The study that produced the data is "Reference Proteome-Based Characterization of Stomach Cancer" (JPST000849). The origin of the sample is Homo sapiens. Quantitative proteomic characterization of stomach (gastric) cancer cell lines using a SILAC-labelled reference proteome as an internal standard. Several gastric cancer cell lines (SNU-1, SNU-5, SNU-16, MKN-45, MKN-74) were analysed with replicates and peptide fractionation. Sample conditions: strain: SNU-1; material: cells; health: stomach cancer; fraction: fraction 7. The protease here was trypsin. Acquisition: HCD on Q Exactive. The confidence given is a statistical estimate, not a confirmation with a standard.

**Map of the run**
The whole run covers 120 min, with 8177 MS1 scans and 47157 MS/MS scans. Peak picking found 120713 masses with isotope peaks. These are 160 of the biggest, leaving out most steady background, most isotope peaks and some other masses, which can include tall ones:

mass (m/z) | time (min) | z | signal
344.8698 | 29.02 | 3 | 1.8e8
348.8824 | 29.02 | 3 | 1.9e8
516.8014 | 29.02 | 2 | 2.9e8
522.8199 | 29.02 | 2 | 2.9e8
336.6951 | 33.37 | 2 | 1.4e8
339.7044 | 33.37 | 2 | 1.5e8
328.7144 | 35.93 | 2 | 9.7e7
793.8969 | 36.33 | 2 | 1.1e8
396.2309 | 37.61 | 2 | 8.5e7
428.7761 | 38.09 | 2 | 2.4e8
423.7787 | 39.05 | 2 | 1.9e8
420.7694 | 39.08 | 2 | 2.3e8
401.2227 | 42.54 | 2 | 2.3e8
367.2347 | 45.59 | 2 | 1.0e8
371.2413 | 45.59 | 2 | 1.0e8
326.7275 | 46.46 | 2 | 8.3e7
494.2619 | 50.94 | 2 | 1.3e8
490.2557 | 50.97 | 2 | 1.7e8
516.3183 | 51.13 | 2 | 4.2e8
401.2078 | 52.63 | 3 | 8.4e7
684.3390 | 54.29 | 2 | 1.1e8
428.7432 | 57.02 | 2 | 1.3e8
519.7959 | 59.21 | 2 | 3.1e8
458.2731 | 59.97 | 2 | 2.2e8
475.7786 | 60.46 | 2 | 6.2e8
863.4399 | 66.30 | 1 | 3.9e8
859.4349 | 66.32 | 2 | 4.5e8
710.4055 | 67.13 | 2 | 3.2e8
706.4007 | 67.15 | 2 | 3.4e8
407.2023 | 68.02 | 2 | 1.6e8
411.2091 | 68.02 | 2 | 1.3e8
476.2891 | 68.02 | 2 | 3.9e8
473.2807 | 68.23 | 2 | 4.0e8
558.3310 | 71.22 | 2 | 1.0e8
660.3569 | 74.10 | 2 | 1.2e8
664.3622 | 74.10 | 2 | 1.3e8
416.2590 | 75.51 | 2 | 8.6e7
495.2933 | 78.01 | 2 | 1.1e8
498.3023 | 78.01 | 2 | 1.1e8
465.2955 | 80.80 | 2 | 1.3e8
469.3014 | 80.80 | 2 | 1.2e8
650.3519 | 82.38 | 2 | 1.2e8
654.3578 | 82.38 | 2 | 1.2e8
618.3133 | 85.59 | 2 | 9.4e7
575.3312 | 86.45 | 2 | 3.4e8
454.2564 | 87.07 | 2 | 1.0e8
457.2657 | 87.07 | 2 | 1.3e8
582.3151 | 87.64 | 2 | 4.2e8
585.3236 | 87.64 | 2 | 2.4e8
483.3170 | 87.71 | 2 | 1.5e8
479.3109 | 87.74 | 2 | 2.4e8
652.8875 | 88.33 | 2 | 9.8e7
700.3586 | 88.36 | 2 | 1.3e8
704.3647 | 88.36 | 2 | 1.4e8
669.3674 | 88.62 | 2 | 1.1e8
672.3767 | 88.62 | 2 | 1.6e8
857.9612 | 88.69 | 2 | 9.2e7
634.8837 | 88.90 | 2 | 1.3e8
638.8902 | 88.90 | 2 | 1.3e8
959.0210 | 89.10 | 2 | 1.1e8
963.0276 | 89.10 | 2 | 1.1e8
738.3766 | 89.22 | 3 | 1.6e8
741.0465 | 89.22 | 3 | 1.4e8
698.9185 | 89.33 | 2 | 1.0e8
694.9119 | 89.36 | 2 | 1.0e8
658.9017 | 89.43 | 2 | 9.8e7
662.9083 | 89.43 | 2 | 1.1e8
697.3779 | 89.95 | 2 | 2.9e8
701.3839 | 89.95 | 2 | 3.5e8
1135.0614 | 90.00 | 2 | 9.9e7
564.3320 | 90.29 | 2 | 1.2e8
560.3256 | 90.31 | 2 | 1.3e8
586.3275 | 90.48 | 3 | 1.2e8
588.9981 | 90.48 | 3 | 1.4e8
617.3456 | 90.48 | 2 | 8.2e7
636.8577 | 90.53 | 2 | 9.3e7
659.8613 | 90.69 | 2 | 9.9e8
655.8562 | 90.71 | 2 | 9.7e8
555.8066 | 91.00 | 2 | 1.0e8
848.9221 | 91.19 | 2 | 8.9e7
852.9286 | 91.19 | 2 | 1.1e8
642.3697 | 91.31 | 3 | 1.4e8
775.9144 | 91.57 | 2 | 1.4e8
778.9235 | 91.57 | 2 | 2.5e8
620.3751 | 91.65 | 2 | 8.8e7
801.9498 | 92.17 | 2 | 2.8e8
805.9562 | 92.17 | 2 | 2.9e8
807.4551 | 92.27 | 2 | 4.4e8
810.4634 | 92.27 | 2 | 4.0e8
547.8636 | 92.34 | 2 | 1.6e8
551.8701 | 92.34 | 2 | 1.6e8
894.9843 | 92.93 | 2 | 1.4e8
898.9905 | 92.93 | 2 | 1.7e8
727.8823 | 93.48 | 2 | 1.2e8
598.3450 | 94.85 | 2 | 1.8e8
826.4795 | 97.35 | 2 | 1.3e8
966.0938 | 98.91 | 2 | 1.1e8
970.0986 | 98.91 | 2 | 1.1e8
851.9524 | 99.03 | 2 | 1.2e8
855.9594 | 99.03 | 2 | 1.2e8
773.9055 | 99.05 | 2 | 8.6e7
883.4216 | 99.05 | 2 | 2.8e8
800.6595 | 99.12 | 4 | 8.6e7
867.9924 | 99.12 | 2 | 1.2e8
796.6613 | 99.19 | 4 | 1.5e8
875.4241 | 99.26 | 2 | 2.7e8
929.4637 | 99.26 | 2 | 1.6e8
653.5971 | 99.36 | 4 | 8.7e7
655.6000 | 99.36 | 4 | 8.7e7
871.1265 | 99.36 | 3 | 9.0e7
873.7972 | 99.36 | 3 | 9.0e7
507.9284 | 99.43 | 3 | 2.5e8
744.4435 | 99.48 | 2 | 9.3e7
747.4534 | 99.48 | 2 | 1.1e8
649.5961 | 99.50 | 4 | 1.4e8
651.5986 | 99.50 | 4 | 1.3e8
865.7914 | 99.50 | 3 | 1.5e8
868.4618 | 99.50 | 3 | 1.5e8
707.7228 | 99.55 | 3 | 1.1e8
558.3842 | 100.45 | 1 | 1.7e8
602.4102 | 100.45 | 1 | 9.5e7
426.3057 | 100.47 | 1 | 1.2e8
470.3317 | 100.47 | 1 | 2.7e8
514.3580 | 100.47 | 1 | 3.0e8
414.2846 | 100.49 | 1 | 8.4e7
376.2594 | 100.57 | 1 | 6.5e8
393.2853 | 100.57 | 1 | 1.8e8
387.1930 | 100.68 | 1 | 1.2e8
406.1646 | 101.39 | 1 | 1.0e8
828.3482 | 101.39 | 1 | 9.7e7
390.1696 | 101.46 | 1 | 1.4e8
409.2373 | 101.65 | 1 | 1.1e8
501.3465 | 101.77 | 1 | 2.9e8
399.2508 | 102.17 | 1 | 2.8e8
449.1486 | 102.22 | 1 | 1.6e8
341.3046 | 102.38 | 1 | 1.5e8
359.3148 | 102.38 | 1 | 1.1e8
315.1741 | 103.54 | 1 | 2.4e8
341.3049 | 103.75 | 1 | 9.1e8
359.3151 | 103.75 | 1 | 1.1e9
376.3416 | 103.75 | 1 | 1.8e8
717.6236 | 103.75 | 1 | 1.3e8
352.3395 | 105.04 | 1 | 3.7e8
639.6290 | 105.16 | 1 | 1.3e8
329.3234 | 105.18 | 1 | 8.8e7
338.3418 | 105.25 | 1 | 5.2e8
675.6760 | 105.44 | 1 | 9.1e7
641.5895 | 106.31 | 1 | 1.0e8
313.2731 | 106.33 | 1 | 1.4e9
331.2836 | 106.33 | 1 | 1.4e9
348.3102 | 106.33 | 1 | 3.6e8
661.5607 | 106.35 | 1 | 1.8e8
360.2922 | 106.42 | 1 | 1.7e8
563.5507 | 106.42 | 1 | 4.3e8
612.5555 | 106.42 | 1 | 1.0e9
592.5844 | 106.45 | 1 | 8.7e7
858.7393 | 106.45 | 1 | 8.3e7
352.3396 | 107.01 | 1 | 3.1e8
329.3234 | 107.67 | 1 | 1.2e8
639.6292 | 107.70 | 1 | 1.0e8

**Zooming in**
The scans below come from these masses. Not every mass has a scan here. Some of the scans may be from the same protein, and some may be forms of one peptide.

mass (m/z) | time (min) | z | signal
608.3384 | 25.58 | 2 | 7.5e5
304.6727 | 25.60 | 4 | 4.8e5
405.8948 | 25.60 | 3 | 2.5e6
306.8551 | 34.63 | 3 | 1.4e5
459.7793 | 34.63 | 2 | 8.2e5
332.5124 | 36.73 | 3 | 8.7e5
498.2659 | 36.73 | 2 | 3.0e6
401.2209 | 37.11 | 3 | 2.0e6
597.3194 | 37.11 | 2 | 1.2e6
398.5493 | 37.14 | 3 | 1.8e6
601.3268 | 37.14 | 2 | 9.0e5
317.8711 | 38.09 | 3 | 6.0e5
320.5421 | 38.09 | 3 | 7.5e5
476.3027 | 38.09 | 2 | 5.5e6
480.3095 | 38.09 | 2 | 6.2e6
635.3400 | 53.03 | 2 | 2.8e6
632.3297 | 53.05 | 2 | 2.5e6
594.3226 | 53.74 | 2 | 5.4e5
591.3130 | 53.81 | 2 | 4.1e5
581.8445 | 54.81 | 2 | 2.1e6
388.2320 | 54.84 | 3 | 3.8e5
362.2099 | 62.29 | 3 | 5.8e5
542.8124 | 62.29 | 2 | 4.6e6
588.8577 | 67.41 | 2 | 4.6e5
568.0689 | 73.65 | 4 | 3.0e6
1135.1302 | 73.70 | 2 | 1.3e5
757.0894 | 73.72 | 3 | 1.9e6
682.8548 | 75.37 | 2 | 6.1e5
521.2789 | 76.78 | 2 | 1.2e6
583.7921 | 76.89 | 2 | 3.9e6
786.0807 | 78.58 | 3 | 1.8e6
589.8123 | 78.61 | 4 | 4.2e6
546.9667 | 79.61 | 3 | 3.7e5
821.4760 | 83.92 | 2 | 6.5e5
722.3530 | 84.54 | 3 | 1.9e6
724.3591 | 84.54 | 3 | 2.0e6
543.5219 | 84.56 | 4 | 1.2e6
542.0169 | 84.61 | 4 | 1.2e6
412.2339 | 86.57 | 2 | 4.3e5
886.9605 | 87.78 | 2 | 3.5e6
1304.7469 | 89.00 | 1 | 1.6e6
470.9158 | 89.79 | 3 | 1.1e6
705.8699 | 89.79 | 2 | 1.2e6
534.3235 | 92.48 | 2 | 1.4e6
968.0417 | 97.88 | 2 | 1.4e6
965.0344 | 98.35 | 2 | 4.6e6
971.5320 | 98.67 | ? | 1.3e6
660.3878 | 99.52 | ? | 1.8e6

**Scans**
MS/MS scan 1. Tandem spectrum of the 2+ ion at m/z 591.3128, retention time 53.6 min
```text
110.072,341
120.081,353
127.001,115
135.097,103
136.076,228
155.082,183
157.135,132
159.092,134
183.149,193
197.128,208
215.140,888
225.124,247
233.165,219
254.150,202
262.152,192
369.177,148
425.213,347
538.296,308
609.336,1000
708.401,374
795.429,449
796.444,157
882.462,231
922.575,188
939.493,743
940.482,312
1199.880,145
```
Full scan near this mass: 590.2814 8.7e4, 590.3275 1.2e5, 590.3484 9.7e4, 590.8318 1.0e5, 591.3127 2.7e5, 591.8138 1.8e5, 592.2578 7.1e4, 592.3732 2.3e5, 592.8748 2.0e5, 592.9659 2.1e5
Likeliest peptide: ELGSSVALYSR
Probability correct: 99%
Source protein: Heat shock protein 75 kDa, mitochondrial (TRAP1, Q12931)
Annotation:
262.152  y2
425.213  y3
538.296  y4
609.336  y5
708.401  y6
795.429  y7
882.462  y8
939.493  y9
225.124  b2-H2O
369.177  b4-H2O
215.140  a2
136.076  Y immonium

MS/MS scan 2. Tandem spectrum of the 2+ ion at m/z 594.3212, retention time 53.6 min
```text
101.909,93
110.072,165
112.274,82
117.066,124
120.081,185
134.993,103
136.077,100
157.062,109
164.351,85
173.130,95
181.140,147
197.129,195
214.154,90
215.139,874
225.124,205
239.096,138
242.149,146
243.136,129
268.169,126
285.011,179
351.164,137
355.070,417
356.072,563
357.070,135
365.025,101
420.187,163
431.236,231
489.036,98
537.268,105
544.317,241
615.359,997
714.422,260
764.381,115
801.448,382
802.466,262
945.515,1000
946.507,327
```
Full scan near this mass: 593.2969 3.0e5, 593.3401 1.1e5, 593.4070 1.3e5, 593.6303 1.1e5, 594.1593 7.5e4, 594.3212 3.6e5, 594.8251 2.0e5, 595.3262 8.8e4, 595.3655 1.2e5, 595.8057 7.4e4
Relative to scan 1, the neutral mass is about 6.02 Da heavier. Shifted by that mass: that scan's y2 to 268.169, y3 to 431.236, y4 to 544.317, y5 to 615.359, y6 to 714.422.
Likeliest peptide: ELGSSVALYSR(+6.02)
Probability correct: 99%
Source protein: Heat shock protein 75 kDa, mitochondrial (TRAP1, Q12931)
Annotation:
181.140  y1
268.169  y2
431.236  y3
544.317  y4
615.359  y5
714.422  y6
801.448  y7
945.515  y9
243.136  b2
225.124  b2-H2O
215.139  a2
136.077  Y immonium

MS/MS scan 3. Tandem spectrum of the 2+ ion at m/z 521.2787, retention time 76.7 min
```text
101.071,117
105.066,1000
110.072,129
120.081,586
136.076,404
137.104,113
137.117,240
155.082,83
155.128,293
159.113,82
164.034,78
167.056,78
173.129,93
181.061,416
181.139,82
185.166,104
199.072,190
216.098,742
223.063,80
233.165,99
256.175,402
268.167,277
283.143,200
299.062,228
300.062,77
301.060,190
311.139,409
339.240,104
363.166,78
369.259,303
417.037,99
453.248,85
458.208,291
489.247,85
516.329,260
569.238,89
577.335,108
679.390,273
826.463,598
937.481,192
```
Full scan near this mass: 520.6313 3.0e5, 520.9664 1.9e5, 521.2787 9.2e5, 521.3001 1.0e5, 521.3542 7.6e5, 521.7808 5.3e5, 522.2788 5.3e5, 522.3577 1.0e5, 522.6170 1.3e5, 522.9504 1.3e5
Likeliest peptide: SQFYFLTK(+8.01)
Probability correct: 99%
Source protein: WD repeat-containing protein 75 (WDR75, Q8IWA0)
Annotation:
155.128  y1
256.175  y2
369.259  y3
516.329  y4
679.390  y5
826.463  y6
216.098  b2
363.166  b3
137.117  y1-H2O
199.072  b2-NH3
283.143  int. FY-CO
311.139  int. FY
458.208  int. FYF
101.071  Q immonium
120.081  F immonium
136.076  Y immonium

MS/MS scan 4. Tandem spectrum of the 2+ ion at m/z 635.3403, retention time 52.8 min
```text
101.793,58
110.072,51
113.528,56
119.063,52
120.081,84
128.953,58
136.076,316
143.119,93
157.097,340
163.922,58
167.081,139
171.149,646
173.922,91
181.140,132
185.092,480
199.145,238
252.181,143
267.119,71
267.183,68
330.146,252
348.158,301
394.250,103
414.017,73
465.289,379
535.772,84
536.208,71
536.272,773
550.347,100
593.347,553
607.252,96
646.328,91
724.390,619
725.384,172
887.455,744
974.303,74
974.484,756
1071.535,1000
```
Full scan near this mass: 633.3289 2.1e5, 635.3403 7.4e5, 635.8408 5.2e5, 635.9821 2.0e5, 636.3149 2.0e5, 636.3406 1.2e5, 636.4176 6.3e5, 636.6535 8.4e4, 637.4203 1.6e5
Likeliest peptide: VVPSYMQAVNR(+6.02)
Probability correct: 99%
Source protein: Importin-4 (IPO4, Q8TEX9)
Annotation:
181.140  y1
394.250  y3
465.289  y4
593.347  y5
724.390  y6
887.455  y7
974.484  y8
1071.535  y9
536.272  y9^2+
199.145  b2
171.149  a2
157.097  int. PS-CO
167.081  int. PS-H2O
185.092  int. PS
330.146  int. PSY-H2O
348.158  int. PSY
607.252  int. PSYMQ
136.076  Y immonium

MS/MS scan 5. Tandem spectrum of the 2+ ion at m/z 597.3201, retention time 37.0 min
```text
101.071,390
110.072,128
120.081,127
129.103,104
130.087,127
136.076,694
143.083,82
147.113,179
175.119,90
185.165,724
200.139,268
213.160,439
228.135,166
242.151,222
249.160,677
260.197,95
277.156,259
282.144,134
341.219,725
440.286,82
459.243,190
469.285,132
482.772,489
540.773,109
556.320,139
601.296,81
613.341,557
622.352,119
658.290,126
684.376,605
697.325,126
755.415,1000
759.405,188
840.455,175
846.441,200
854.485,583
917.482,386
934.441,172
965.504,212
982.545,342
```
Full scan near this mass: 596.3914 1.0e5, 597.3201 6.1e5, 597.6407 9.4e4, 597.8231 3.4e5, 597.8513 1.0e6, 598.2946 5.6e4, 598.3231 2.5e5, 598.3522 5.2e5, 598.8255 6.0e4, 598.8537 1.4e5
Likeliest peptide: LYASHSQFIK
Probability correct: 99%
Source protein: ADP-ribose pyrophosphatase, mitochondrial (NUDT9, Q9BW91)
Annotation:
147.113  y1
260.197  y2
622.352  y5
759.405  y6
846.441  y7
917.482  y8
459.243  y8^2+
540.773  y9^2+
277.156  b2
934.441  b8
129.103  y1-H2O
130.087  y1-NH3
249.160  a2
101.071  Q immonium
110.072  H immonium
120.081  F immonium
136.076  Y immonium

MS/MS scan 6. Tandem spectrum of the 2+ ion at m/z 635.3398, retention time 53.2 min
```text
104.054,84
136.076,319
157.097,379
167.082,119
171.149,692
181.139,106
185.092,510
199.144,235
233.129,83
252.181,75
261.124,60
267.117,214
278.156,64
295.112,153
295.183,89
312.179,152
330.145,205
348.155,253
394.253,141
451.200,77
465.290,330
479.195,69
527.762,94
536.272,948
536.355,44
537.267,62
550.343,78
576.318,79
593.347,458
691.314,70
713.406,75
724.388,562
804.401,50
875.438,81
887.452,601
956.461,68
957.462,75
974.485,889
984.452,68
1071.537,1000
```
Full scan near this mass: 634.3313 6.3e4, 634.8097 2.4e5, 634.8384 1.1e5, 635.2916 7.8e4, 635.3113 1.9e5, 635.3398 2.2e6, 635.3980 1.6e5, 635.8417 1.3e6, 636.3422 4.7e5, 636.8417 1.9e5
The same precursor as scan 4 and at about the same time. Recurring here: scan 4's y3, y4, y5, y6, y7, y8, y9 and y9^2+.
Likeliest peptide: VVPSYMQAVNR(+6.02)
Probability correct: 99%
Source protein: Importin-4 (IPO4, Q8TEX9)
Annotation:
181.139  y1
295.183  y2
394.253  y3
465.290  y4
593.347  y5
724.388  y6
887.452  y7
974.485  y8
1071.537  y9
536.272  y9^2+
199.144  b2
278.156  y2-NH3
576.318  y5-NH3
957.462  y8-NH3
527.762  y9-NH3^2+
171.149  a2
157.097  int. PS-CO
167.082  int. PS-H2O
185.092  int. PS
267.117  int. YM-CO
295.112  int. YM
330.145  int. PSY-H2O
348.155  int. PSY
479.195  int. PSYM
104.054  M immonium
136.076  Y immonium

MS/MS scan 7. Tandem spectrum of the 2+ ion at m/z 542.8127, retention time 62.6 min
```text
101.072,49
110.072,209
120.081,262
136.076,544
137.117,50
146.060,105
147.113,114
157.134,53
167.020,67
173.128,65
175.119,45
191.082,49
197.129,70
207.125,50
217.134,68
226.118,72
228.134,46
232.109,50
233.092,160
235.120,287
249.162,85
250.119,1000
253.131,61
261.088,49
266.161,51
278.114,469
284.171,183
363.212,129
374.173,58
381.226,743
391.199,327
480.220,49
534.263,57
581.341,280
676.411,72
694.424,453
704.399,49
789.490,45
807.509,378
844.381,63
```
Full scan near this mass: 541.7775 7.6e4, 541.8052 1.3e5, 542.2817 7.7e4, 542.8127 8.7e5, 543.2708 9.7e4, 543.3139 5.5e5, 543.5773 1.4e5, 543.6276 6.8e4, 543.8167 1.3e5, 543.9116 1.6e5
Likeliest peptide: NYLLSLPHK
Probability correct: 99%
Source protein: Mitogen-activated protein kinase 1 (MAPK1, P28482)
Annotation:
147.113  y1
284.171  y2
381.226  y3
581.341  y5
694.424  y6
807.509  y7
278.114  b2
391.199  b3
704.399  b6
266.161  y2-H2O
363.212  y3-H2O
676.411  y6-H2O
261.088  b2-NH3
374.173  b3-NH3
250.119  a2
207.125  int. PH-CO
235.120  int. PH
110.072  H immonium
136.076  Y immonium

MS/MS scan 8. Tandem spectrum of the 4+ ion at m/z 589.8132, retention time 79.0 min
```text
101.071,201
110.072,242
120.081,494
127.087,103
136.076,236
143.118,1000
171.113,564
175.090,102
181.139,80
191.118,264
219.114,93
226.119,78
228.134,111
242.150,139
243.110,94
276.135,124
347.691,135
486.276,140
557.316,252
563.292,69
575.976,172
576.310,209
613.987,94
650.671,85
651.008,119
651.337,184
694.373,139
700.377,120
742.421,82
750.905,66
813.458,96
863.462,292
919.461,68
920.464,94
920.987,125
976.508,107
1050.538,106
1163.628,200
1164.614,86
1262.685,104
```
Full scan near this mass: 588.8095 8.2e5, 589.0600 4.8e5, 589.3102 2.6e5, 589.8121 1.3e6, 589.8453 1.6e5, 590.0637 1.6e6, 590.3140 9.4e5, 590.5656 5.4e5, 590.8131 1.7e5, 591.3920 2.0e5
Likeliest peptide: AVAFQNPQTHVIENLHAAAYR(+6.02)
Probability correct: 99%
Source protein: Cytochrome b-c1 complex subunit 2, mitochondrial (UQCRC2, P22695)
Annotation:
181.139  y1
486.276  y4
557.316  y5
694.373  y6
347.691  y6^2+
1050.538  y9
1163.628  y10
1262.685  y11
700.377  y12^2+
750.905  y13^2+
863.462  y15^2+
575.976  y15^3+
613.987  y16^3+
171.113  b2
242.150  b3
143.118  a2
191.118  int. AF-CO
219.114  int. AF
226.119  int. PQ
228.134  int. NL
243.110  int. QN
276.135  int. FQ
563.292  int. PQTHV
101.071  Q immonium
110.072  H immonium
120.081  F immonium
136.076  Y immonium
576.310  y15^3+ iso1

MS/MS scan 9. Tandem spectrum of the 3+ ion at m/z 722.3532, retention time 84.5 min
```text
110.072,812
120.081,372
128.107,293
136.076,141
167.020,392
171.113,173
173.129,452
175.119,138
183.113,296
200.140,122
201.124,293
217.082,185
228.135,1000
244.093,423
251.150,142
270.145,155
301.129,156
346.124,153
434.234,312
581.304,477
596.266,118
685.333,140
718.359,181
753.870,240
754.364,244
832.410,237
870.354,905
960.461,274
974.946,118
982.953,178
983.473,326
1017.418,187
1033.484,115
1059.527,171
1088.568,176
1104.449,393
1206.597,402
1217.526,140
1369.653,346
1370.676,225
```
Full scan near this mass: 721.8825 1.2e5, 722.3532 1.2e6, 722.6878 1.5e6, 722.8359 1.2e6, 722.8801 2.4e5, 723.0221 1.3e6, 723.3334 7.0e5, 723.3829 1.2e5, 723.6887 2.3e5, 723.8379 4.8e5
Likeliest peptide: VTSEELHYFVQNHFTSAR
Probability correct: 99%
Source protein: Cytochrome b-c1 complex subunit 2, mitochondrial (UQCRC2, P22695)
Annotation:
175.119  y1
434.234  y4
581.304  y5
718.359  y6
832.410  y7
960.461  y8
1059.527  y9
1206.597  y10
1369.653  y11
685.333  y11^2+
753.870  y12^2+
982.953  y16^2+
1033.484  y17^2+
201.124  b2
183.113  b2-H2O
270.145  b3-H2O
173.129  a2
200.140  int. VQ-CO
217.082  int. SE
228.135  int. VQ
251.150  int. LH
301.129  int. HY
346.124  int. SEE
110.072  H immonium
120.081  F immonium
136.076  Y immonium

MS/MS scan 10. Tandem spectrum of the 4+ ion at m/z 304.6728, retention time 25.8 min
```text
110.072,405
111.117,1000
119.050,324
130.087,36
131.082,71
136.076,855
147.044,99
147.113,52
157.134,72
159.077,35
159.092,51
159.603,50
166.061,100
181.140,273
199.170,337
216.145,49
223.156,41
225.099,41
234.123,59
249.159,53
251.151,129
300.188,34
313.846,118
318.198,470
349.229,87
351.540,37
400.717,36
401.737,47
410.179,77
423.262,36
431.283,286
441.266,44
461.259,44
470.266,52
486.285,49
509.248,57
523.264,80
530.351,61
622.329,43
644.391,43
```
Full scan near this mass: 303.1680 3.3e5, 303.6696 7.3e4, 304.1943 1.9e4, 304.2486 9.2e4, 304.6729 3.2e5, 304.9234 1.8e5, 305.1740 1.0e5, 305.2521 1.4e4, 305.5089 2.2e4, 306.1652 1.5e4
Likeliest peptide: YIHSANVLHR(+6.02)
Probability correct: 99%
Source protein: Mitogen-activated protein kinase 1 (MAPK1, P28482) (or a close relative)
Annotation:
181.140  y1
318.198  y2
159.603  y2^2+
431.283  y3
216.145  y3^2+
530.351  y4
644.391  y5
401.737  y7^2+
470.266  y8^2+
313.846  y8^3+
351.540  y9^3+
300.188  y2-H2O
461.259  y8-H2O^2+
249.159  a2
131.082  int. SA-CO
159.077  int. SA
223.156  int. IH-CO
225.099  int. HS
251.151  int. IH
410.179  int. HSAN
110.072  H immonium
136.076  Y immonium

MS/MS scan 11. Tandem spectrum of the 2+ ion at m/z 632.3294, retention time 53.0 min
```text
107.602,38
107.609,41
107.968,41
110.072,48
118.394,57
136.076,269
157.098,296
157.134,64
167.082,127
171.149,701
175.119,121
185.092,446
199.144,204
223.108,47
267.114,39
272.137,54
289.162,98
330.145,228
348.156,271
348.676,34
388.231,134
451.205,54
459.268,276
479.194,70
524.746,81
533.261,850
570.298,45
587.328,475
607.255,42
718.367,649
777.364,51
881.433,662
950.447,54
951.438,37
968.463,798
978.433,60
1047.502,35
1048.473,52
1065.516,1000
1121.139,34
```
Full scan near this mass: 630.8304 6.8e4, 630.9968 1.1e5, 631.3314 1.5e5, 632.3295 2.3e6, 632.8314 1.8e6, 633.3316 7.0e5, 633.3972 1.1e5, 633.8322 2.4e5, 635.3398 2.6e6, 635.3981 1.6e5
Compared with scan 6, the neutral mass is about 6.02 Da lighter. The peaks in common include that scan's b2. Moved by the same mass: that scan's y1 to 175.119, y2 to 289.162, y3 to 388.231, y4 to 459.268, y5 to 587.328.
Likeliest peptide: VVPSYMQAVNR
Probability correct: 99%
Source protein: Importin-4 (IPO4, Q8TEX9)
Annotation:
175.119  y1
289.162  y2
388.231  y3
459.268  y4
587.328  y5
718.367  y6
881.433  y7
968.463  y8
1065.516  y9
533.261  y9^2+
199.144  b2
272.137  y2-NH3
570.298  y5-NH3
950.447  y8-H2O
951.438  y8-NH3
1047.502  y9-H2O
524.746  y9-NH3^2+
171.149  a2
157.098  int. PS-CO
167.082  int. PS-H2O
185.092  int. PS
330.145  int. PSY-H2O
348.156  int. PSY
479.194  int. PSYM
607.255  int. PSYMQ
136.076  Y immonium

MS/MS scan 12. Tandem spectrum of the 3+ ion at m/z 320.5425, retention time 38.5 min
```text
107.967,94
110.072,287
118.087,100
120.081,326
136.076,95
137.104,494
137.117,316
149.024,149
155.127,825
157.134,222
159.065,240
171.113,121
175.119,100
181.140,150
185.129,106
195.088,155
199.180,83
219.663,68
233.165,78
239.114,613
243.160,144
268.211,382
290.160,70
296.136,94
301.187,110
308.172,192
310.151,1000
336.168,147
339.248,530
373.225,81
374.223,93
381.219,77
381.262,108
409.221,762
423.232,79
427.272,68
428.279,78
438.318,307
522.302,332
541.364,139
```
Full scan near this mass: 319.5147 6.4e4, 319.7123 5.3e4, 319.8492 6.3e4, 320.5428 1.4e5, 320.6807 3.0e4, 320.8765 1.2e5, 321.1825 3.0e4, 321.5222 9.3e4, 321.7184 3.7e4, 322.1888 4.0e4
Likeliest peptide: THAVLVALK(+8.01)
Probability correct: 99%
Source protein: Proteasome subunit alpha type-1 (PSMA1, P25786)
Annotation:
155.127  y1
268.211  y2
339.248  y3
438.318  y4
219.663  y4^2+
239.114  b2
310.151  b3
409.221  b4
522.302  b5
137.117  y1-H2O
157.134  int. AL-CO
171.113  int. AV
185.129  int. AL
308.172  int. HAV
110.072  H immonium

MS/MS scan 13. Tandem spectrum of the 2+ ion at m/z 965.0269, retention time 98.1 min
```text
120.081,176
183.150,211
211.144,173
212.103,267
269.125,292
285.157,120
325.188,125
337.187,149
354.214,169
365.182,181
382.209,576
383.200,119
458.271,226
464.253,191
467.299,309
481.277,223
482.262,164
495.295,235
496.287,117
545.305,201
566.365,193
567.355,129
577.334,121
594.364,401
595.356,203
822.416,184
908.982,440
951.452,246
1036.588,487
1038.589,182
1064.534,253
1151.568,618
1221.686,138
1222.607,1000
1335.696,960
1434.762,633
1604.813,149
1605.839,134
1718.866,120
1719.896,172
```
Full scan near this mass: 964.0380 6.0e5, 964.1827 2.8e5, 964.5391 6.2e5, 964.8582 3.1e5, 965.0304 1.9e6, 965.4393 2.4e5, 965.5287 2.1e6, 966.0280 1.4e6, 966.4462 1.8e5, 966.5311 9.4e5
Likeliest peptide: LPNGLVIASLENYSPVSR
Probability correct: 99%
Source protein: Cytochrome b-c1 complex subunit 2, mitochondrial (UQCRC2, P22695)
Annotation:
458.271  y4
545.305  y5
822.416  y7
951.452  y8
1064.534  y9
1151.568  y10
1222.607  y11
1335.696  y12
1434.762  y13
211.144  b2
325.188  b3
382.209  b4
495.295  b5
594.364  b6
1221.686  b12
365.182  b4-NH3
577.334  b6-NH3
183.150  a2
354.214  a4
467.299  a5
566.365  a6
212.103  int. PN
269.125  int. PNG
285.157  int. NGL
481.277  int. PNGLV

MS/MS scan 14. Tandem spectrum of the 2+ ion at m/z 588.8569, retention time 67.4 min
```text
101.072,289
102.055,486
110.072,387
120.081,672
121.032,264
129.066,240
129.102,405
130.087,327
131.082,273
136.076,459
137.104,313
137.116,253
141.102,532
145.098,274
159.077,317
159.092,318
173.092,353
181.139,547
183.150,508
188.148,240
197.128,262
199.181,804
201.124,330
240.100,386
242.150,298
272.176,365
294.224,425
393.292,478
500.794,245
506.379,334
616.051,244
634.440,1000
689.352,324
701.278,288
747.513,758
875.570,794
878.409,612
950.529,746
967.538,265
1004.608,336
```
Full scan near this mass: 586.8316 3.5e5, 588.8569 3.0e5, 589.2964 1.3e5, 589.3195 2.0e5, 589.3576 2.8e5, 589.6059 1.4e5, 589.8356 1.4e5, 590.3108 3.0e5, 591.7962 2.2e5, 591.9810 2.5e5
Likeliest peptide: ATEQLQIVLR(+6.02)
Probability correct: 99%
Source protein: Importin-4 (IPO4, Q8TEX9)
Annotation:
181.139  y1
294.224  y2
393.292  y3
506.379  y4
634.440  y5
747.513  y6
875.570  y7
1004.608  y8
173.092  b2
145.098  a2
101.072  Q immonium
102.055  E immonium

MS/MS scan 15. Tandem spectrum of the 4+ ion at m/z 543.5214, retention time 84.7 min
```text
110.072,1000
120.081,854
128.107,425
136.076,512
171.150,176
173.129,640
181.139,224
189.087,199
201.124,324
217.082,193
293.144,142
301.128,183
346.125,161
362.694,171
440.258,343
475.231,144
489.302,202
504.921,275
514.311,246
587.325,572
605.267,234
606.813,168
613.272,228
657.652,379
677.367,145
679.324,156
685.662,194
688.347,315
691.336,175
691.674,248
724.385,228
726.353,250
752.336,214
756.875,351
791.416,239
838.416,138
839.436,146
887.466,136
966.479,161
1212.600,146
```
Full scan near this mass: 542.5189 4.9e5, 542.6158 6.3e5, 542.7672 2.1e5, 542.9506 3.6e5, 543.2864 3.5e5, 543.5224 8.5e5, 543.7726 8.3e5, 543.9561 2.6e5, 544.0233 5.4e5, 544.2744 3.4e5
Relative to scan 9, the neutral mass is about 6.02 Da heavier. Shared peaks include scan 9's b2. Shifted by that mass: scan 9's y1 to 181.139, y4 to 440.258, y5 to 587.325, y6 to 724.385, y7 to 838.416.
Likeliest peptide: VTSEELHYFVQNHFTSAR(+6.02)
Probability correct: 99%
Source protein: Cytochrome b-c1 complex subunit 2, mitochondrial (UQCRC2, P22695)
Annotation:
181.139  y1
440.258  y4
587.325  y5
724.385  y6
362.694  y6^2+
838.416  y7
966.479  y8
606.813  y10^2+
688.347  y11^2+
756.875  y12^2+
504.921  y12^3+
657.652  y16^3+
691.336  y17^3+
201.124  b2
475.231  y8-NH3^2+
173.129  a2
189.087  int. TS
217.082  int. SE
301.128  int. HY
346.125  int. SEE
110.072  H immonium
120.081  F immonium
136.076  Y immonium
691.674  y17^3+ iso1

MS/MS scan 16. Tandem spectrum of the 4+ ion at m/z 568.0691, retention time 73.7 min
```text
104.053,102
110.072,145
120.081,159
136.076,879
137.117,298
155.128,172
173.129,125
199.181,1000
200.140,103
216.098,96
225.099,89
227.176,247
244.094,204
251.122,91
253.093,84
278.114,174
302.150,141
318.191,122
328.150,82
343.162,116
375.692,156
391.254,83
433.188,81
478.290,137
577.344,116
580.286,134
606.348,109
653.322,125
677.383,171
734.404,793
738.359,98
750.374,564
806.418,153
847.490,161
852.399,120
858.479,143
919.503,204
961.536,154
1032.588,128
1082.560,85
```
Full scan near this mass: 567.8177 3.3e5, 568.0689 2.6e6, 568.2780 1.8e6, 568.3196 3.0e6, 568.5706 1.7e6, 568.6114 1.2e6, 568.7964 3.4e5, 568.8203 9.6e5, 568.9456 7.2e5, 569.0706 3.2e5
Likeliest peptide: IINEVK(+8.01)PTEIYNLGAQSHVK(+8.01)
Probability correct: 99%
Source protein: GDP-mannose 4,6 dehydratase (GMDS, O60547)
Annotation:
155.128  y1
391.254  y3
478.290  y4
606.348  y5
677.383  y6
734.404  y7
847.490  y8
961.536  y9
227.176  b2
1032.588  b9
137.117  y1-H2O
199.181  a2
216.098  int. QS
225.099  int. SH
244.094  int. NE
278.114  int. YN
328.150  int. PTE
343.162  int. NEV
110.072  H immonium
136.076  Y immonium

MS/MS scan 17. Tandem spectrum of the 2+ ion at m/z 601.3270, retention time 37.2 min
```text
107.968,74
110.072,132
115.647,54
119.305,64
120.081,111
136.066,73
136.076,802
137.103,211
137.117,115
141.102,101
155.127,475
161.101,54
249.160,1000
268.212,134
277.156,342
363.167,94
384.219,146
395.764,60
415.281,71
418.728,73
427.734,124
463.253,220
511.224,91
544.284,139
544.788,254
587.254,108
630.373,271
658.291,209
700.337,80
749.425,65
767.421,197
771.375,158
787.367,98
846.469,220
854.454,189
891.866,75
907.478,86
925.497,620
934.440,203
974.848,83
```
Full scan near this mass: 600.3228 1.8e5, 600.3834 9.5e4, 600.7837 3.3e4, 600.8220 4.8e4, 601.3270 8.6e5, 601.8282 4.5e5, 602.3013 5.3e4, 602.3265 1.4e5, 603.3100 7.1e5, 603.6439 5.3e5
Against scan 5, this peptide measures about 8.01 Da heavier. Shared peaks include scan 5's b2 and b8. Moved by the same mass: scan 5's y1 to 155.127, y2 to 268.212, y5 to 630.373, y6 to 767.421, y7 to 854.454.
Likeliest peptide: LYASHSQFIK(+8.01)
Probability correct: 99%
Source protein: ADP-ribose pyrophosphatase, mitochondrial (NUDT9, Q9BW91)
Annotation:
155.127  y1
268.212  y2
415.281  y3
630.373  y5
767.421  y6
384.219  y6^2+
854.454  y7
427.734  y7^2+
925.497  y8
463.253  y8^2+
544.788  y9^2+
277.156  b2
787.367  b7
934.440  b8
137.117  y1-H2O
749.425  y6-H2O
418.728  y7-H2O^2+
907.478  y8-H2O
249.160  a2
363.167  int. SQF
110.072  H immonium
120.081  F immonium
136.076  Y immonium

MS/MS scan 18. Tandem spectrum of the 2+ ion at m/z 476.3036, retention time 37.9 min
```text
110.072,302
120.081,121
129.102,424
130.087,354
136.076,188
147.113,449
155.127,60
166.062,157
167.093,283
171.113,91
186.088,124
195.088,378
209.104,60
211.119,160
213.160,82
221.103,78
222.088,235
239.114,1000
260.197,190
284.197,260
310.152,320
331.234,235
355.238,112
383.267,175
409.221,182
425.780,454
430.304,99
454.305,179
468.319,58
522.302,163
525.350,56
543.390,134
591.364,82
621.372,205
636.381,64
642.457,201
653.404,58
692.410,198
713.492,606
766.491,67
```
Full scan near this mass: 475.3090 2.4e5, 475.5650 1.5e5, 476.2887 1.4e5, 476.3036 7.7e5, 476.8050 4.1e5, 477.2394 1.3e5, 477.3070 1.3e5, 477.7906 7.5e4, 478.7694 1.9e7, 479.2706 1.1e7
Against scan 12, the neutral mass is about 8.01 Da lighter. Recurring here: that scan's b2, b3, b4 and b5. Shifted by that mass: that scan's y1 to 147.113, y2 to 260.197, y3 to 331.234, y4 to 430.304.
Likeliest peptide: THAVLVALK
Probability correct: 99%
Source protein: Proteasome subunit alpha type-1 (PSMA1, P25786)
Annotation:
147.113  y1
260.197  y2
331.234  y3
430.304  y4
543.390  y5
642.457  y6
713.492  y7
425.780  y8^2+
239.114  b2
310.152  b3
409.221  b4
522.302  b5
621.372  b6
692.410  b7
129.102  y1-H2O
130.087  y1-NH3
221.103  b2-H2O
211.119  a2
171.113  int. AV
209.104  int. HA
213.160  int. VL
284.197  int. AVL
383.267  int. AVLV
110.072  H immonium

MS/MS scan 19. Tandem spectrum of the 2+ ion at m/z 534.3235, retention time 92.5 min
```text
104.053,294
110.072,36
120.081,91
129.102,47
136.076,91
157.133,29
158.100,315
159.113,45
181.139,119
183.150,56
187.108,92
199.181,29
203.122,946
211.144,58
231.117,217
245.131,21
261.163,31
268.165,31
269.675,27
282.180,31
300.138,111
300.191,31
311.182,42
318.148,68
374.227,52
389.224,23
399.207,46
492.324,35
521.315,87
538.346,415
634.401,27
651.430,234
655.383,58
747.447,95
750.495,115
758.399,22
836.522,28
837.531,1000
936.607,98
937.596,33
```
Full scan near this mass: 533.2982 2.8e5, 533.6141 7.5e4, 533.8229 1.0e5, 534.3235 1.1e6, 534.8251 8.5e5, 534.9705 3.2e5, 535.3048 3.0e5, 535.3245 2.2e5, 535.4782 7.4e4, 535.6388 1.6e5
Likeliest peptide: MVSVLPIFR(+6.02)
Probability correct: 99%
Source protein: NHL repeat-containing protein 2 (NHLRC2, Q8NBF2)
Annotation:
181.139  y1
538.346  y4
269.675  y4^2+
651.430  y5
750.495  y6
837.531  y7
936.607  y8
231.117  b2
318.148  b3
311.182  y2-NH3
521.315  y4-NH3
261.163  y4-NH3^2+
634.401  y5-NH3
300.138  b3-H2O
399.207  b4-H2O
203.122  a2
159.113  int. VS-CO
183.150  int. LP-CO
187.108  int. VS
211.144  int. LP
282.180  int. SVL-H2O
300.191  int. SVL
104.053  M immonium
120.081  F immonium

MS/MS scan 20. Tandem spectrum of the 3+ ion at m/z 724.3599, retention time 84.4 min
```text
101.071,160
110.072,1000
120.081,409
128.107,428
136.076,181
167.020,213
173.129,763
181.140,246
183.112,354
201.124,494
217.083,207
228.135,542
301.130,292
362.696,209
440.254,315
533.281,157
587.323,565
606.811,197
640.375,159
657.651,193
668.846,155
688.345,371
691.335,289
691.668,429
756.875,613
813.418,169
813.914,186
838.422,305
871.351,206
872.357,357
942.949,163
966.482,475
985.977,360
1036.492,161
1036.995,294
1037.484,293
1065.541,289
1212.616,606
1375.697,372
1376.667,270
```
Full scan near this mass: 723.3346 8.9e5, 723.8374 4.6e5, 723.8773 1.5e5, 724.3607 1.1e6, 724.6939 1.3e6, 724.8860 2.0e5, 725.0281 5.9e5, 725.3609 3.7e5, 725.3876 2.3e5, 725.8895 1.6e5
The same neutral mass as scan 15, in a different charge state and at about the same time. The peaks in common include scan 15's y6^2+, y7, y8, y10^2+, y11^2+, y12^2+, y16^3+ and y17^3+.
Likeliest peptide: VTSEELHYFVQNHFTSAR(+6.02)
Probability correct: 99%
Source protein: Cytochrome b-c1 complex subunit 2, mitochondrial (UQCRC2, P22695)
Annotation:
181.140  y1
440.254  y4
587.323  y5
362.696  y6^2+
838.422  y7
966.482  y8
1065.541  y9
533.281  y9^2+
1212.616  y10
606.811  y10^2+
1375.697  y11
688.345  y11^2+
756.875  y12^2+
813.418  y13^2+
985.977  y16^2+
657.651  y16^3+
1036.492  y17^2+
691.335  y17^3+
201.124  b2
183.112  b2-H2O
173.129  a2
217.083  int. SE
228.135  int. VQ
301.130  int. HY
101.071  Q immonium
110.072  H immonium
120.081  F immonium
136.076  Y immonium
691.668  y17^3+ iso1
813.914  y13^2+ iso1
1036.995  y17^2+ iso1

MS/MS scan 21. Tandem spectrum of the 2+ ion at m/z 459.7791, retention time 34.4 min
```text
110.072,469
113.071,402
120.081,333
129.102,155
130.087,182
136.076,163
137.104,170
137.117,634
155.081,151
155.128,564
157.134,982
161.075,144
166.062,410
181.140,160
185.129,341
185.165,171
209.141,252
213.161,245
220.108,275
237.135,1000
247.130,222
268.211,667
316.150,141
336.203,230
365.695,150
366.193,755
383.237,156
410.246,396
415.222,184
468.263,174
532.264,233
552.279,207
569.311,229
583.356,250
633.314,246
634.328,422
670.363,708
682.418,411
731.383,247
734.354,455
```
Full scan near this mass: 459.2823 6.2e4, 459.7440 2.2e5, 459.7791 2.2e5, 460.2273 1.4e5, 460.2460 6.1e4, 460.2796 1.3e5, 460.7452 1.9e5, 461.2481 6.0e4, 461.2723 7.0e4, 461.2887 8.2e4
Likeliest peptide: VHVTVDLK(+8.01)
Probability correct: 99%
Source protein: GDP-mannose 4,6 dehydratase (GMDS, O60547)
Annotation:
155.128  y1
268.211  y2
383.237  y3
583.356  y5
682.418  y6
410.246  y7^2+
237.135  b2
336.203  b3
137.117  y1-H2O
209.141  a2
316.150  int. TVD
110.072  H immonium

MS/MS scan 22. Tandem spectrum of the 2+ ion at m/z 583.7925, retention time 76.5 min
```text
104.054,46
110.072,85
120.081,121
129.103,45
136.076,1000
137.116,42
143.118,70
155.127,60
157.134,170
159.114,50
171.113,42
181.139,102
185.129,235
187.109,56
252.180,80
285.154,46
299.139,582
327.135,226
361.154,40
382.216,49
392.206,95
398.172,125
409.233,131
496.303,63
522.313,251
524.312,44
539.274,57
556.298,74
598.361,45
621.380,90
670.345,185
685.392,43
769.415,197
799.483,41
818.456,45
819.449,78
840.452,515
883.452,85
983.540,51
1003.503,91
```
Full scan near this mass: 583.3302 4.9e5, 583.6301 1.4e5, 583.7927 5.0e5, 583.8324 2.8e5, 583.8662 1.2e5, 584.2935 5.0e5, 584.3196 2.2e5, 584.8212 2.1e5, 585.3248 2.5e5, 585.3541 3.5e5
Likeliest peptide: YYAVNFPMR(+6.02)
Probability correct: 99%
Source protein: Histone deacetylase 2 (HDAC2, Q92769)
Annotation:
181.139  y1
409.233  y3
556.298  y4
670.345  y5
769.415  y6
840.452  y7
1003.503  y8
327.135  b2
398.172  b3
392.206  y3-NH3
539.274  y4-NH3
299.139  a2
143.118  int. AV-CO
171.113  int. AV
285.154  int. AVN
104.054  M immonium
120.081  F immonium
136.076  Y immonium

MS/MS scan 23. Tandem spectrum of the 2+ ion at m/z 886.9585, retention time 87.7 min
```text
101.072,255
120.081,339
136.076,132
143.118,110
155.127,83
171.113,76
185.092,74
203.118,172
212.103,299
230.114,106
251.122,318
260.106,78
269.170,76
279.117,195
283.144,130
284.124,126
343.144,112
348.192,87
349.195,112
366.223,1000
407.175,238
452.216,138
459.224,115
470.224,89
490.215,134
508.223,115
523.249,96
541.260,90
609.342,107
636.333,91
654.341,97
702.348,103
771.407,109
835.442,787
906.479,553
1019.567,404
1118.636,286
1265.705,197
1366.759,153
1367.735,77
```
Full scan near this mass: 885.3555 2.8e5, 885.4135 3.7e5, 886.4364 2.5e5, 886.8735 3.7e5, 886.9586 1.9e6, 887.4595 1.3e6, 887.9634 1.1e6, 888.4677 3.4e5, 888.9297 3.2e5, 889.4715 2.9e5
Likeliest peptide: FMQTFVLAPEGSVPNK(+8.01)
Probability correct: 99%
Source protein: Ras GTPase-activating protein-binding protein 2 (G3BP2, Q9UN86)
Annotation:
155.127  y1
269.170  y2
366.223  y3
609.342  y6
835.442  y8
906.479  y9
1019.567  y10
1118.636  y11
1265.705  y12
1366.759  y13
279.117  b2
407.175  b3
508.223  b4
349.195  y3-NH3
490.215  b4-H2O
251.122  a2
212.103  int. PN
230.114  int. QT
260.106  int. MQ
284.124  int. PEG
348.192  int. TFV
470.224  int. PEGSV
101.072  Q immonium
120.081  F immonium

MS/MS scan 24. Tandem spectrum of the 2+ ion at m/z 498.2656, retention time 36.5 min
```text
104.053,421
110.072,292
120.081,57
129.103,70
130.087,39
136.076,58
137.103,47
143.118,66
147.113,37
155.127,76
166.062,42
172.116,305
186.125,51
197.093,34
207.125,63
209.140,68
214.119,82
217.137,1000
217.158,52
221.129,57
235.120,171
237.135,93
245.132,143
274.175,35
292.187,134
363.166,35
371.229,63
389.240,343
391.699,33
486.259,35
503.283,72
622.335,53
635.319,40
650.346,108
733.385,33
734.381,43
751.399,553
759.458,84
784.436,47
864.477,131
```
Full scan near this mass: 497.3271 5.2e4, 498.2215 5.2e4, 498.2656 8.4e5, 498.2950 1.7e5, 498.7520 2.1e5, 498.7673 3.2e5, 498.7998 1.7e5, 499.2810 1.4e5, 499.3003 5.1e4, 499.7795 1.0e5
Likeliest peptide: MLTFNPHK(+8.01)
Probability correct: 99%
Source protein: Mitogen-activated protein kinase 1 (MAPK1, P28482) (or a close relative)
Annotation:
155.127  y1
292.187  y2
389.240  y3
503.283  y4
650.346  y5
751.399  y6
864.477  y7
245.132  b2
274.175  y2-H2O
371.229  y3-H2O
486.259  y4-NH3
733.385  y6-H2O
217.137  a2
207.125  int. PH-CO
235.120  int. PH
363.166  int. TFN
104.053  M immonium
110.072  H immonium
120.081  F immonium

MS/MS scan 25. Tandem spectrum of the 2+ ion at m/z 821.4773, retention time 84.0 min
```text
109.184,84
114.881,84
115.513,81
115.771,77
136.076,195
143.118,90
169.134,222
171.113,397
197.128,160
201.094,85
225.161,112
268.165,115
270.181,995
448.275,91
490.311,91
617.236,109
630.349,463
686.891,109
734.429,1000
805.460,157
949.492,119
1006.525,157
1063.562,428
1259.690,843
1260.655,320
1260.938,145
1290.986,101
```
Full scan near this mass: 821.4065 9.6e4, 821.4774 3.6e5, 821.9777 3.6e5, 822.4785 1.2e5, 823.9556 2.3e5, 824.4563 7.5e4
Likeliest peptide: GLVLPVGGGSAPGPLQSK(+8.01)
Probability correct: 90%
Source protein: Mediator of RNA polymerase II transcription subunit 25 (MED25, Q71SY5)
Annotation:
734.429  y7
805.460  y8
1006.525  y11
1063.562  y12
1259.690  y14
630.349  y14^2+
686.891  y15^2+
171.113  b2
270.181  b3
143.118  a2
169.134  int. PV-CO
197.128  int. PV
268.165  int. GPL

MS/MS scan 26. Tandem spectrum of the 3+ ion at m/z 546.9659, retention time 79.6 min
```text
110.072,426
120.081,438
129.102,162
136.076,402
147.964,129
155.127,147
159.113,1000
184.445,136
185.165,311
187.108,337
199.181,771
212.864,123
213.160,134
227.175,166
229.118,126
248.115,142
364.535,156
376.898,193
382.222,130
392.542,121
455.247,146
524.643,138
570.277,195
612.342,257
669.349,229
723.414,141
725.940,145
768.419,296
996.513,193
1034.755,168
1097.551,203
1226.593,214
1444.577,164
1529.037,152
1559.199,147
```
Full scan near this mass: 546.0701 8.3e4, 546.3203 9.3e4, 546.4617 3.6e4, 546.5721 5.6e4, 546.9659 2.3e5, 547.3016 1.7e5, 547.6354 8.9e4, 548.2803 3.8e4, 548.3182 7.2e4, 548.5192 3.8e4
Likeliest peptide: LISVETDIVVDHYK(+8.01)
Probability correct: 99%
Source protein: Heat shock protein 75 kDa, mitochondrial (TRAP1, Q12931)
Annotation:
155.127  y1
455.247  y3
570.277  y4
669.349  y5
768.419  y6
996.513  y8
1097.551  y9
1226.593  y10
227.175  b2
199.181  a2
159.113  int. SV-CO
185.165  int. IV-CO
187.108  int. SV
213.160  int. IV
229.118  int. VE
110.072  H immonium
136.076  Y immonium

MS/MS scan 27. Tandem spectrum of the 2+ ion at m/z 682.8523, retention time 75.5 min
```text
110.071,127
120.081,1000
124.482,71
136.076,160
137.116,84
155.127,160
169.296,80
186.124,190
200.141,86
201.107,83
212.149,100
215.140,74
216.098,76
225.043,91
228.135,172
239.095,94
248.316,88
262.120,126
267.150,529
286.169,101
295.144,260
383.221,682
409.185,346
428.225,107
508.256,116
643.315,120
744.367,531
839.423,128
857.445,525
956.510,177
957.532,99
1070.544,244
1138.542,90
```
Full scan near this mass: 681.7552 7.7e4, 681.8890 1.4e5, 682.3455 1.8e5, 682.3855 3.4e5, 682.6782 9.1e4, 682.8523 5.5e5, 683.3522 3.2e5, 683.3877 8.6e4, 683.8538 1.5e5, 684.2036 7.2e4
Likeliest peptide: FFNVLTTNTDGK(+8.01)
Probability correct: 99%
Source protein: Gamma-glutamyl hydrolase (GGH, Q92820)
Annotation:
155.127  y1
212.149  y2
428.225  y4
643.315  y6
744.367  y7
857.445  y8
956.510  y9
295.144  b2
409.185  b3
508.256  b4
137.116  y1-H2O
267.150  a2
215.140  int. LT
216.098  int. TN
262.120  int. FN
120.081  F immonium

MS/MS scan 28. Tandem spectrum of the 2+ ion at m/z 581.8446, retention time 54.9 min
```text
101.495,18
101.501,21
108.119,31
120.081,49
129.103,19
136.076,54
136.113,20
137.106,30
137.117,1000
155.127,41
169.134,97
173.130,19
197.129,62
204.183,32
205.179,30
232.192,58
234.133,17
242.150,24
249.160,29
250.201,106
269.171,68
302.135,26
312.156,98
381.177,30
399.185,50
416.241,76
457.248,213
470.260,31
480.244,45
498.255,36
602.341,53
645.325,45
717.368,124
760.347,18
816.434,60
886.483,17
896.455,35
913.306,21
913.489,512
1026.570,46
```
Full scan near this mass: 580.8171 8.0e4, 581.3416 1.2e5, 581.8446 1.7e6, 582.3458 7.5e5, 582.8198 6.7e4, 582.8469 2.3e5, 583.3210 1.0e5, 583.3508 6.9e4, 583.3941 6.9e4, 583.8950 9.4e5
Likeliest peptide: K(+8.01)LPVDSVFNK(+8.01)
Probability correct: 99%
Source protein: RNA-binding protein 25 (RBM25, P49756)
Annotation:
155.127  y1
269.171  y2
416.241  y3
602.341  y5
717.368  y6
816.434  y7
913.489  y8
457.248  y8^2+
1026.570  y9
250.201  b2
137.117  y1-H2O
896.455  y8-NH3
232.192  b2-H2O
169.134  int. PV-CO
197.129  int. PV
302.135  int. VDS
312.156  int. PVD
498.255  int. PVDSV
645.325  int. PVDSVF
120.081  F immonium

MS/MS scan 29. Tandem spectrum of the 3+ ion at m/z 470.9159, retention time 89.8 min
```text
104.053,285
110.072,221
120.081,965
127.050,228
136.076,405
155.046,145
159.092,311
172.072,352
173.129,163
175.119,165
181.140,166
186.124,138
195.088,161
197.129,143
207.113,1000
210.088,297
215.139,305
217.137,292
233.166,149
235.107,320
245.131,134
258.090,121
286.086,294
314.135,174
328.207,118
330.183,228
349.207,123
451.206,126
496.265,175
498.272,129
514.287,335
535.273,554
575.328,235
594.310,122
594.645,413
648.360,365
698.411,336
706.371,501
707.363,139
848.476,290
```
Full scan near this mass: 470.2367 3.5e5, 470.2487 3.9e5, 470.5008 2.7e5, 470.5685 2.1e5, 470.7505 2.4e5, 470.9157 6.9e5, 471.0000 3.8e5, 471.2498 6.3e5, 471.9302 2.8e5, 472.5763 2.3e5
Likeliest peptide: GNMLFSLIGEGHK(+8.01)
Probability correct: 99%
Source protein: NHL repeat-containing protein 2 (NHLRC2, Q8NBF2)
Annotation:
349.207  y3
535.273  y5
648.360  y6
848.476  y8
498.272  y9^2+
172.072  b2
155.046  b2-NH3
286.086  b3-NH3
104.053  M immonium
110.072  H immonium
120.081  F immonium

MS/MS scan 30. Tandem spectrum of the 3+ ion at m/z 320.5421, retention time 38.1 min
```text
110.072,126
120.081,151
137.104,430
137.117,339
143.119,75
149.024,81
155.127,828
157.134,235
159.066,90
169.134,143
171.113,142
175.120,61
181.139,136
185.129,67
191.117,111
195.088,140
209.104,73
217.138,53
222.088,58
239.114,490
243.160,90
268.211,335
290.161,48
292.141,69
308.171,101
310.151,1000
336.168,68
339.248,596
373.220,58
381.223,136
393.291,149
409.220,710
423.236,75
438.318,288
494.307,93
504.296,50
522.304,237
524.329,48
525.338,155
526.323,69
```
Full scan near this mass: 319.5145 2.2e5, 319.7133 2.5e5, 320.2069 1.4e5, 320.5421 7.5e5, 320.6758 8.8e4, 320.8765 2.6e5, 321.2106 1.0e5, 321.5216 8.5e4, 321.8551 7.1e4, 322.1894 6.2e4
Same precursor as scan 12 and at about the same time. Recurring here: scan 12's b2, b3, b4, b5, y1, y2, y3 and y4.
Likeliest peptide: THAVLVALK(+8.01)
Probability correct: 99%
Source protein: Proteasome subunit alpha type-1 (PSMA1, P25786)
Annotation:
155.127  y1
268.211  y2
339.248  y3
438.318  y4
239.114  b2
310.151  b3
409.220  b4
522.304  b5
137.117  y1-H2O
292.141  b3-H2O
504.296  b5-H2O
381.223  a4
494.307  a5
143.119  int. AV-CO
157.134  int. AL-CO
171.113  int. AV
185.129  int. AL
209.104  int. HA
308.171  int. HAV
110.072  H immonium

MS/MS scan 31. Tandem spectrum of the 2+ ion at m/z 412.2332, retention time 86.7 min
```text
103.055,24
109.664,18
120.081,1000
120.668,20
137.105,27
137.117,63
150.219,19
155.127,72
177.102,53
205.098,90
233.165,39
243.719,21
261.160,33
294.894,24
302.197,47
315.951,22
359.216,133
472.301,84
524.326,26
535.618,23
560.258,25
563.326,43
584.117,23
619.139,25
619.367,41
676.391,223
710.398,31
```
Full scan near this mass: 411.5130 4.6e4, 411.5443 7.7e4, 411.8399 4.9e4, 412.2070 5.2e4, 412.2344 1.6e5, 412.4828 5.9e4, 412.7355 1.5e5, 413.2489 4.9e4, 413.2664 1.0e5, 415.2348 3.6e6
Likeliest peptide: FGFIGFK(+8.01)
Probability correct: 99%
Source protein: Probable RNA-binding protein 19 (RBM19, Q9Y4C8)
Annotation:
155.127  y1
302.197  y2
359.216  y3
472.301  y4
619.367  y5
676.391  y6
205.098  b2
137.117  y1-H2O
177.102  a2
233.165  int. FI-CO
261.160  int. FI
120.081  F immonium

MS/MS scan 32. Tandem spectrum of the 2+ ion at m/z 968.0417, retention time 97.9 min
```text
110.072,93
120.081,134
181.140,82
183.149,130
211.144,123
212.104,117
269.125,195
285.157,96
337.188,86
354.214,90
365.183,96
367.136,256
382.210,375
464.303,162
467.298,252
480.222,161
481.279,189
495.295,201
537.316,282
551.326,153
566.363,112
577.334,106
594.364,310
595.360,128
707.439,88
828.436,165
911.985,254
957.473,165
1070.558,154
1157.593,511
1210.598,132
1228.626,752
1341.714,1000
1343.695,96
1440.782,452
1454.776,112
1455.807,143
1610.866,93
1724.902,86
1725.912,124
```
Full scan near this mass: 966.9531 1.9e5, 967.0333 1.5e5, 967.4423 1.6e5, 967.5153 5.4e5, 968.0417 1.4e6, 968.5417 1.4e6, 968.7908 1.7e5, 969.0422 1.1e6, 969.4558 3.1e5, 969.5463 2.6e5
Compared with scan 13, this peptide measures about 6.03 Da heavier. Recurring here: scan 13's b2, b4, b5 and b6. Shifted by that mass: that scan's y5 to 551.326, y7 to 828.436, y8 to 957.473, y9 to 1070.558, y10 to 1157.593.
Likeliest peptide: LPNGLVIASLENYSPVSR(+6.02)
Probability correct: 99%
Source protein: Cytochrome b-c1 complex subunit 2, mitochondrial (UQCRC2, P22695)
Annotation:
181.140  y1
551.326  y5
828.436  y7
957.473  y8
1070.558  y9
1157.593  y10
1228.626  y11
1341.714  y12
1440.782  y13
211.144  b2
382.210  b4
495.295  b5
594.364  b6
707.439  b7
365.183  b4-NH3
577.334  b6-NH3
183.149  a2
354.214  a4
467.298  a5
566.363  a6
212.104  int. PN
269.125  int. PNG
285.157  int. NGL
481.279  int. PNGLV

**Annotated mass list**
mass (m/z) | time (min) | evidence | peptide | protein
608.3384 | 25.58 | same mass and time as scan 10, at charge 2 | YIHSANVLHR(+6.02) | MAPK1 (or a close relative)
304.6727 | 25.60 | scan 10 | YIHSANVLHR(+6.02) | MAPK1 (or a close relative)
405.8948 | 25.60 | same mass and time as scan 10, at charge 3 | YIHSANVLHR(+6.02) | MAPK1 (or a close relative)
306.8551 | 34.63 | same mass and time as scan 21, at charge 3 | VHVTVDLK(+8.01) | GMDS
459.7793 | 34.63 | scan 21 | VHVTVDLK(+8.01) | GMDS
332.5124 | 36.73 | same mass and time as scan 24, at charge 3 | MLTFNPHK(+8.01) | MAPK1 (or a close relative)
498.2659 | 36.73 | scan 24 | MLTFNPHK(+8.01) | MAPK1 (or a close relative)
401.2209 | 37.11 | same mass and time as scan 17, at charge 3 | LYASHSQFIK(+8.01) | NUDT9
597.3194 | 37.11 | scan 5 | LYASHSQFIK | NUDT9
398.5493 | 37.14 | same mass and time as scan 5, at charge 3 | LYASHSQFIK | NUDT9
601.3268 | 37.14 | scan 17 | LYASHSQFIK(+8.01) | NUDT9
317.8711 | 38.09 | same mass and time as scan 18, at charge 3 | THAVLVALK | PSMA1
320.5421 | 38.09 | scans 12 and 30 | THAVLVALK(+8.01) | PSMA1
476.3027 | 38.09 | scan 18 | THAVLVALK | PSMA1
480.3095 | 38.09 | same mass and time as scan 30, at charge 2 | THAVLVALK(+8.01) | PSMA1
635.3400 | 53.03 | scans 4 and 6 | VVPSYMQAVNR(+6.02) | IPO4
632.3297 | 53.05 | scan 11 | VVPSYMQAVNR | IPO4
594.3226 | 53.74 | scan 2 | ELGSSVALYSR(+6.02) | TRAP1
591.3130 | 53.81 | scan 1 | ELGSSVALYSR | TRAP1
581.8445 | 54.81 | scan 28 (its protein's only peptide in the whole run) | K(+8.01)LPVDSVFNK(+8.01) | RBM25 (rests on one peptide)
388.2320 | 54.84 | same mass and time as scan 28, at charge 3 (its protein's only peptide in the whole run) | K(+8.01)LPVDSVFNK(+8.01) | RBM25 (rests on one peptide)
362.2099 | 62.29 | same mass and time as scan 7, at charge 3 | NYLLSLPHK | MAPK1
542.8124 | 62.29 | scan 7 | NYLLSLPHK | MAPK1
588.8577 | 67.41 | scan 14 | ATEQLQIVLR(+6.02) | IPO4
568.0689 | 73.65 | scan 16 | IINEVK(+8.01)PTEIYNLGAQSHVK(+8.01) | GMDS
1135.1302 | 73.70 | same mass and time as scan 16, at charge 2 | IINEVK(+8.01)PTEIYNLGAQSHVK(+8.01) | GMDS
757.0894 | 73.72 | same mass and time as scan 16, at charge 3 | IINEVK(+8.01)PTEIYNLGAQSHVK(+8.01) | GMDS
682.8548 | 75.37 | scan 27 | FFNVLTTNTDGK(+8.01) | GGH
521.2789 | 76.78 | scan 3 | SQFYFLTK(+8.01) | WDR75
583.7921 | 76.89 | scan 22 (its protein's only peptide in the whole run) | YYAVNFPMR(+6.02) | HDAC2 (rests on one peptide)
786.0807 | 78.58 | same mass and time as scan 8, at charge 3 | AVAFQNPQTHVIENLHAAAYR(+6.02) | UQCRC2
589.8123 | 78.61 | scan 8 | AVAFQNPQTHVIENLHAAAYR(+6.02) | UQCRC2
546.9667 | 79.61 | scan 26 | LISVETDIVVDHYK(+8.01) | TRAP1
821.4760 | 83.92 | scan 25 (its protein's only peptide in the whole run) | GLVLPVGGGSAPGPLQSK(+8.01) | MED25 (rests on one peptide)
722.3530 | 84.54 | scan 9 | VTSEELHYFVQNHFTSAR | UQCRC2
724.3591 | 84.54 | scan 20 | VTSEELHYFVQNHFTSAR(+6.02) | UQCRC2
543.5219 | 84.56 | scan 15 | VTSEELHYFVQNHFTSAR(+6.02) | UQCRC2
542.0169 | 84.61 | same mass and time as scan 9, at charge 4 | VTSEELHYFVQNHFTSAR | UQCRC2
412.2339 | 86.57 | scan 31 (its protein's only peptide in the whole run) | FGFIGFK(+8.01) | RBM19 (rests on one peptide)
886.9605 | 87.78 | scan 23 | FMQTFVLAPEGSVPNK(+8.01) | G3BP2
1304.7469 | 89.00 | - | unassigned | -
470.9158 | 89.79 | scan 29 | GNMLFSLIGEGHK(+8.01) | NHLRC2
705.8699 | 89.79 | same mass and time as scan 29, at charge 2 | GNMLFSLIGEGHK(+8.01) | NHLRC2
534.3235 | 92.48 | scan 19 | MVSVLPIFR(+6.02) | NHLRC2
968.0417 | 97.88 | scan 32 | LPNGLVIASLENYSPVSR(+6.02) | UQCRC2
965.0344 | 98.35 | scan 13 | LPNGLVIASLENYSPVSR | UQCRC2
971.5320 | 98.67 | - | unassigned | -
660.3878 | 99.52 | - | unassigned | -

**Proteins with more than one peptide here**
- Scans 1, 2 and 26: 2 peptides of Heat shock protein 75 kDa, mitochondrial (TRAP1, Q12931). These scans cover residues 358-368 and 547-560 of its 704 residues.
- Scans 4, 6, 11 and 14: 2 peptides of Importin-4 (IPO4, Q8TEX9). These scans cover residues 24-33 and 751-761 of its 1081 residues.
- Scans 7, 10 and 24: 3 peptides of Mitogen-activated protein kinase 1 (MAPK1, P28482). These scans cover residues 139-148, 262-270 and 293-300 of its 360 residues. 2 of the peptides could also come from a close relative.
- Scans 8, 9, 13, 15, 20 and 32: 3 peptides of Cytochrome b-c1 complex subunit 2, mitochondrial (UQCRC2, P22695). These scans cover residues 43-60, 163-183 and 200-217 of its 453 residues.
- Scans 16 and 21: 2 peptides of GDP-mannose 4,6 dehydratase (GMDS, O60547). These scans cover residues 96-115 and 315-322 of its 372 residues.
- Scans 19 and 29: 2 peptides of NHL repeat-containing protein 2 (NHLRC2, Q8NBF2). These scans cover residues 172-184 and 565-573 of its 726 residues.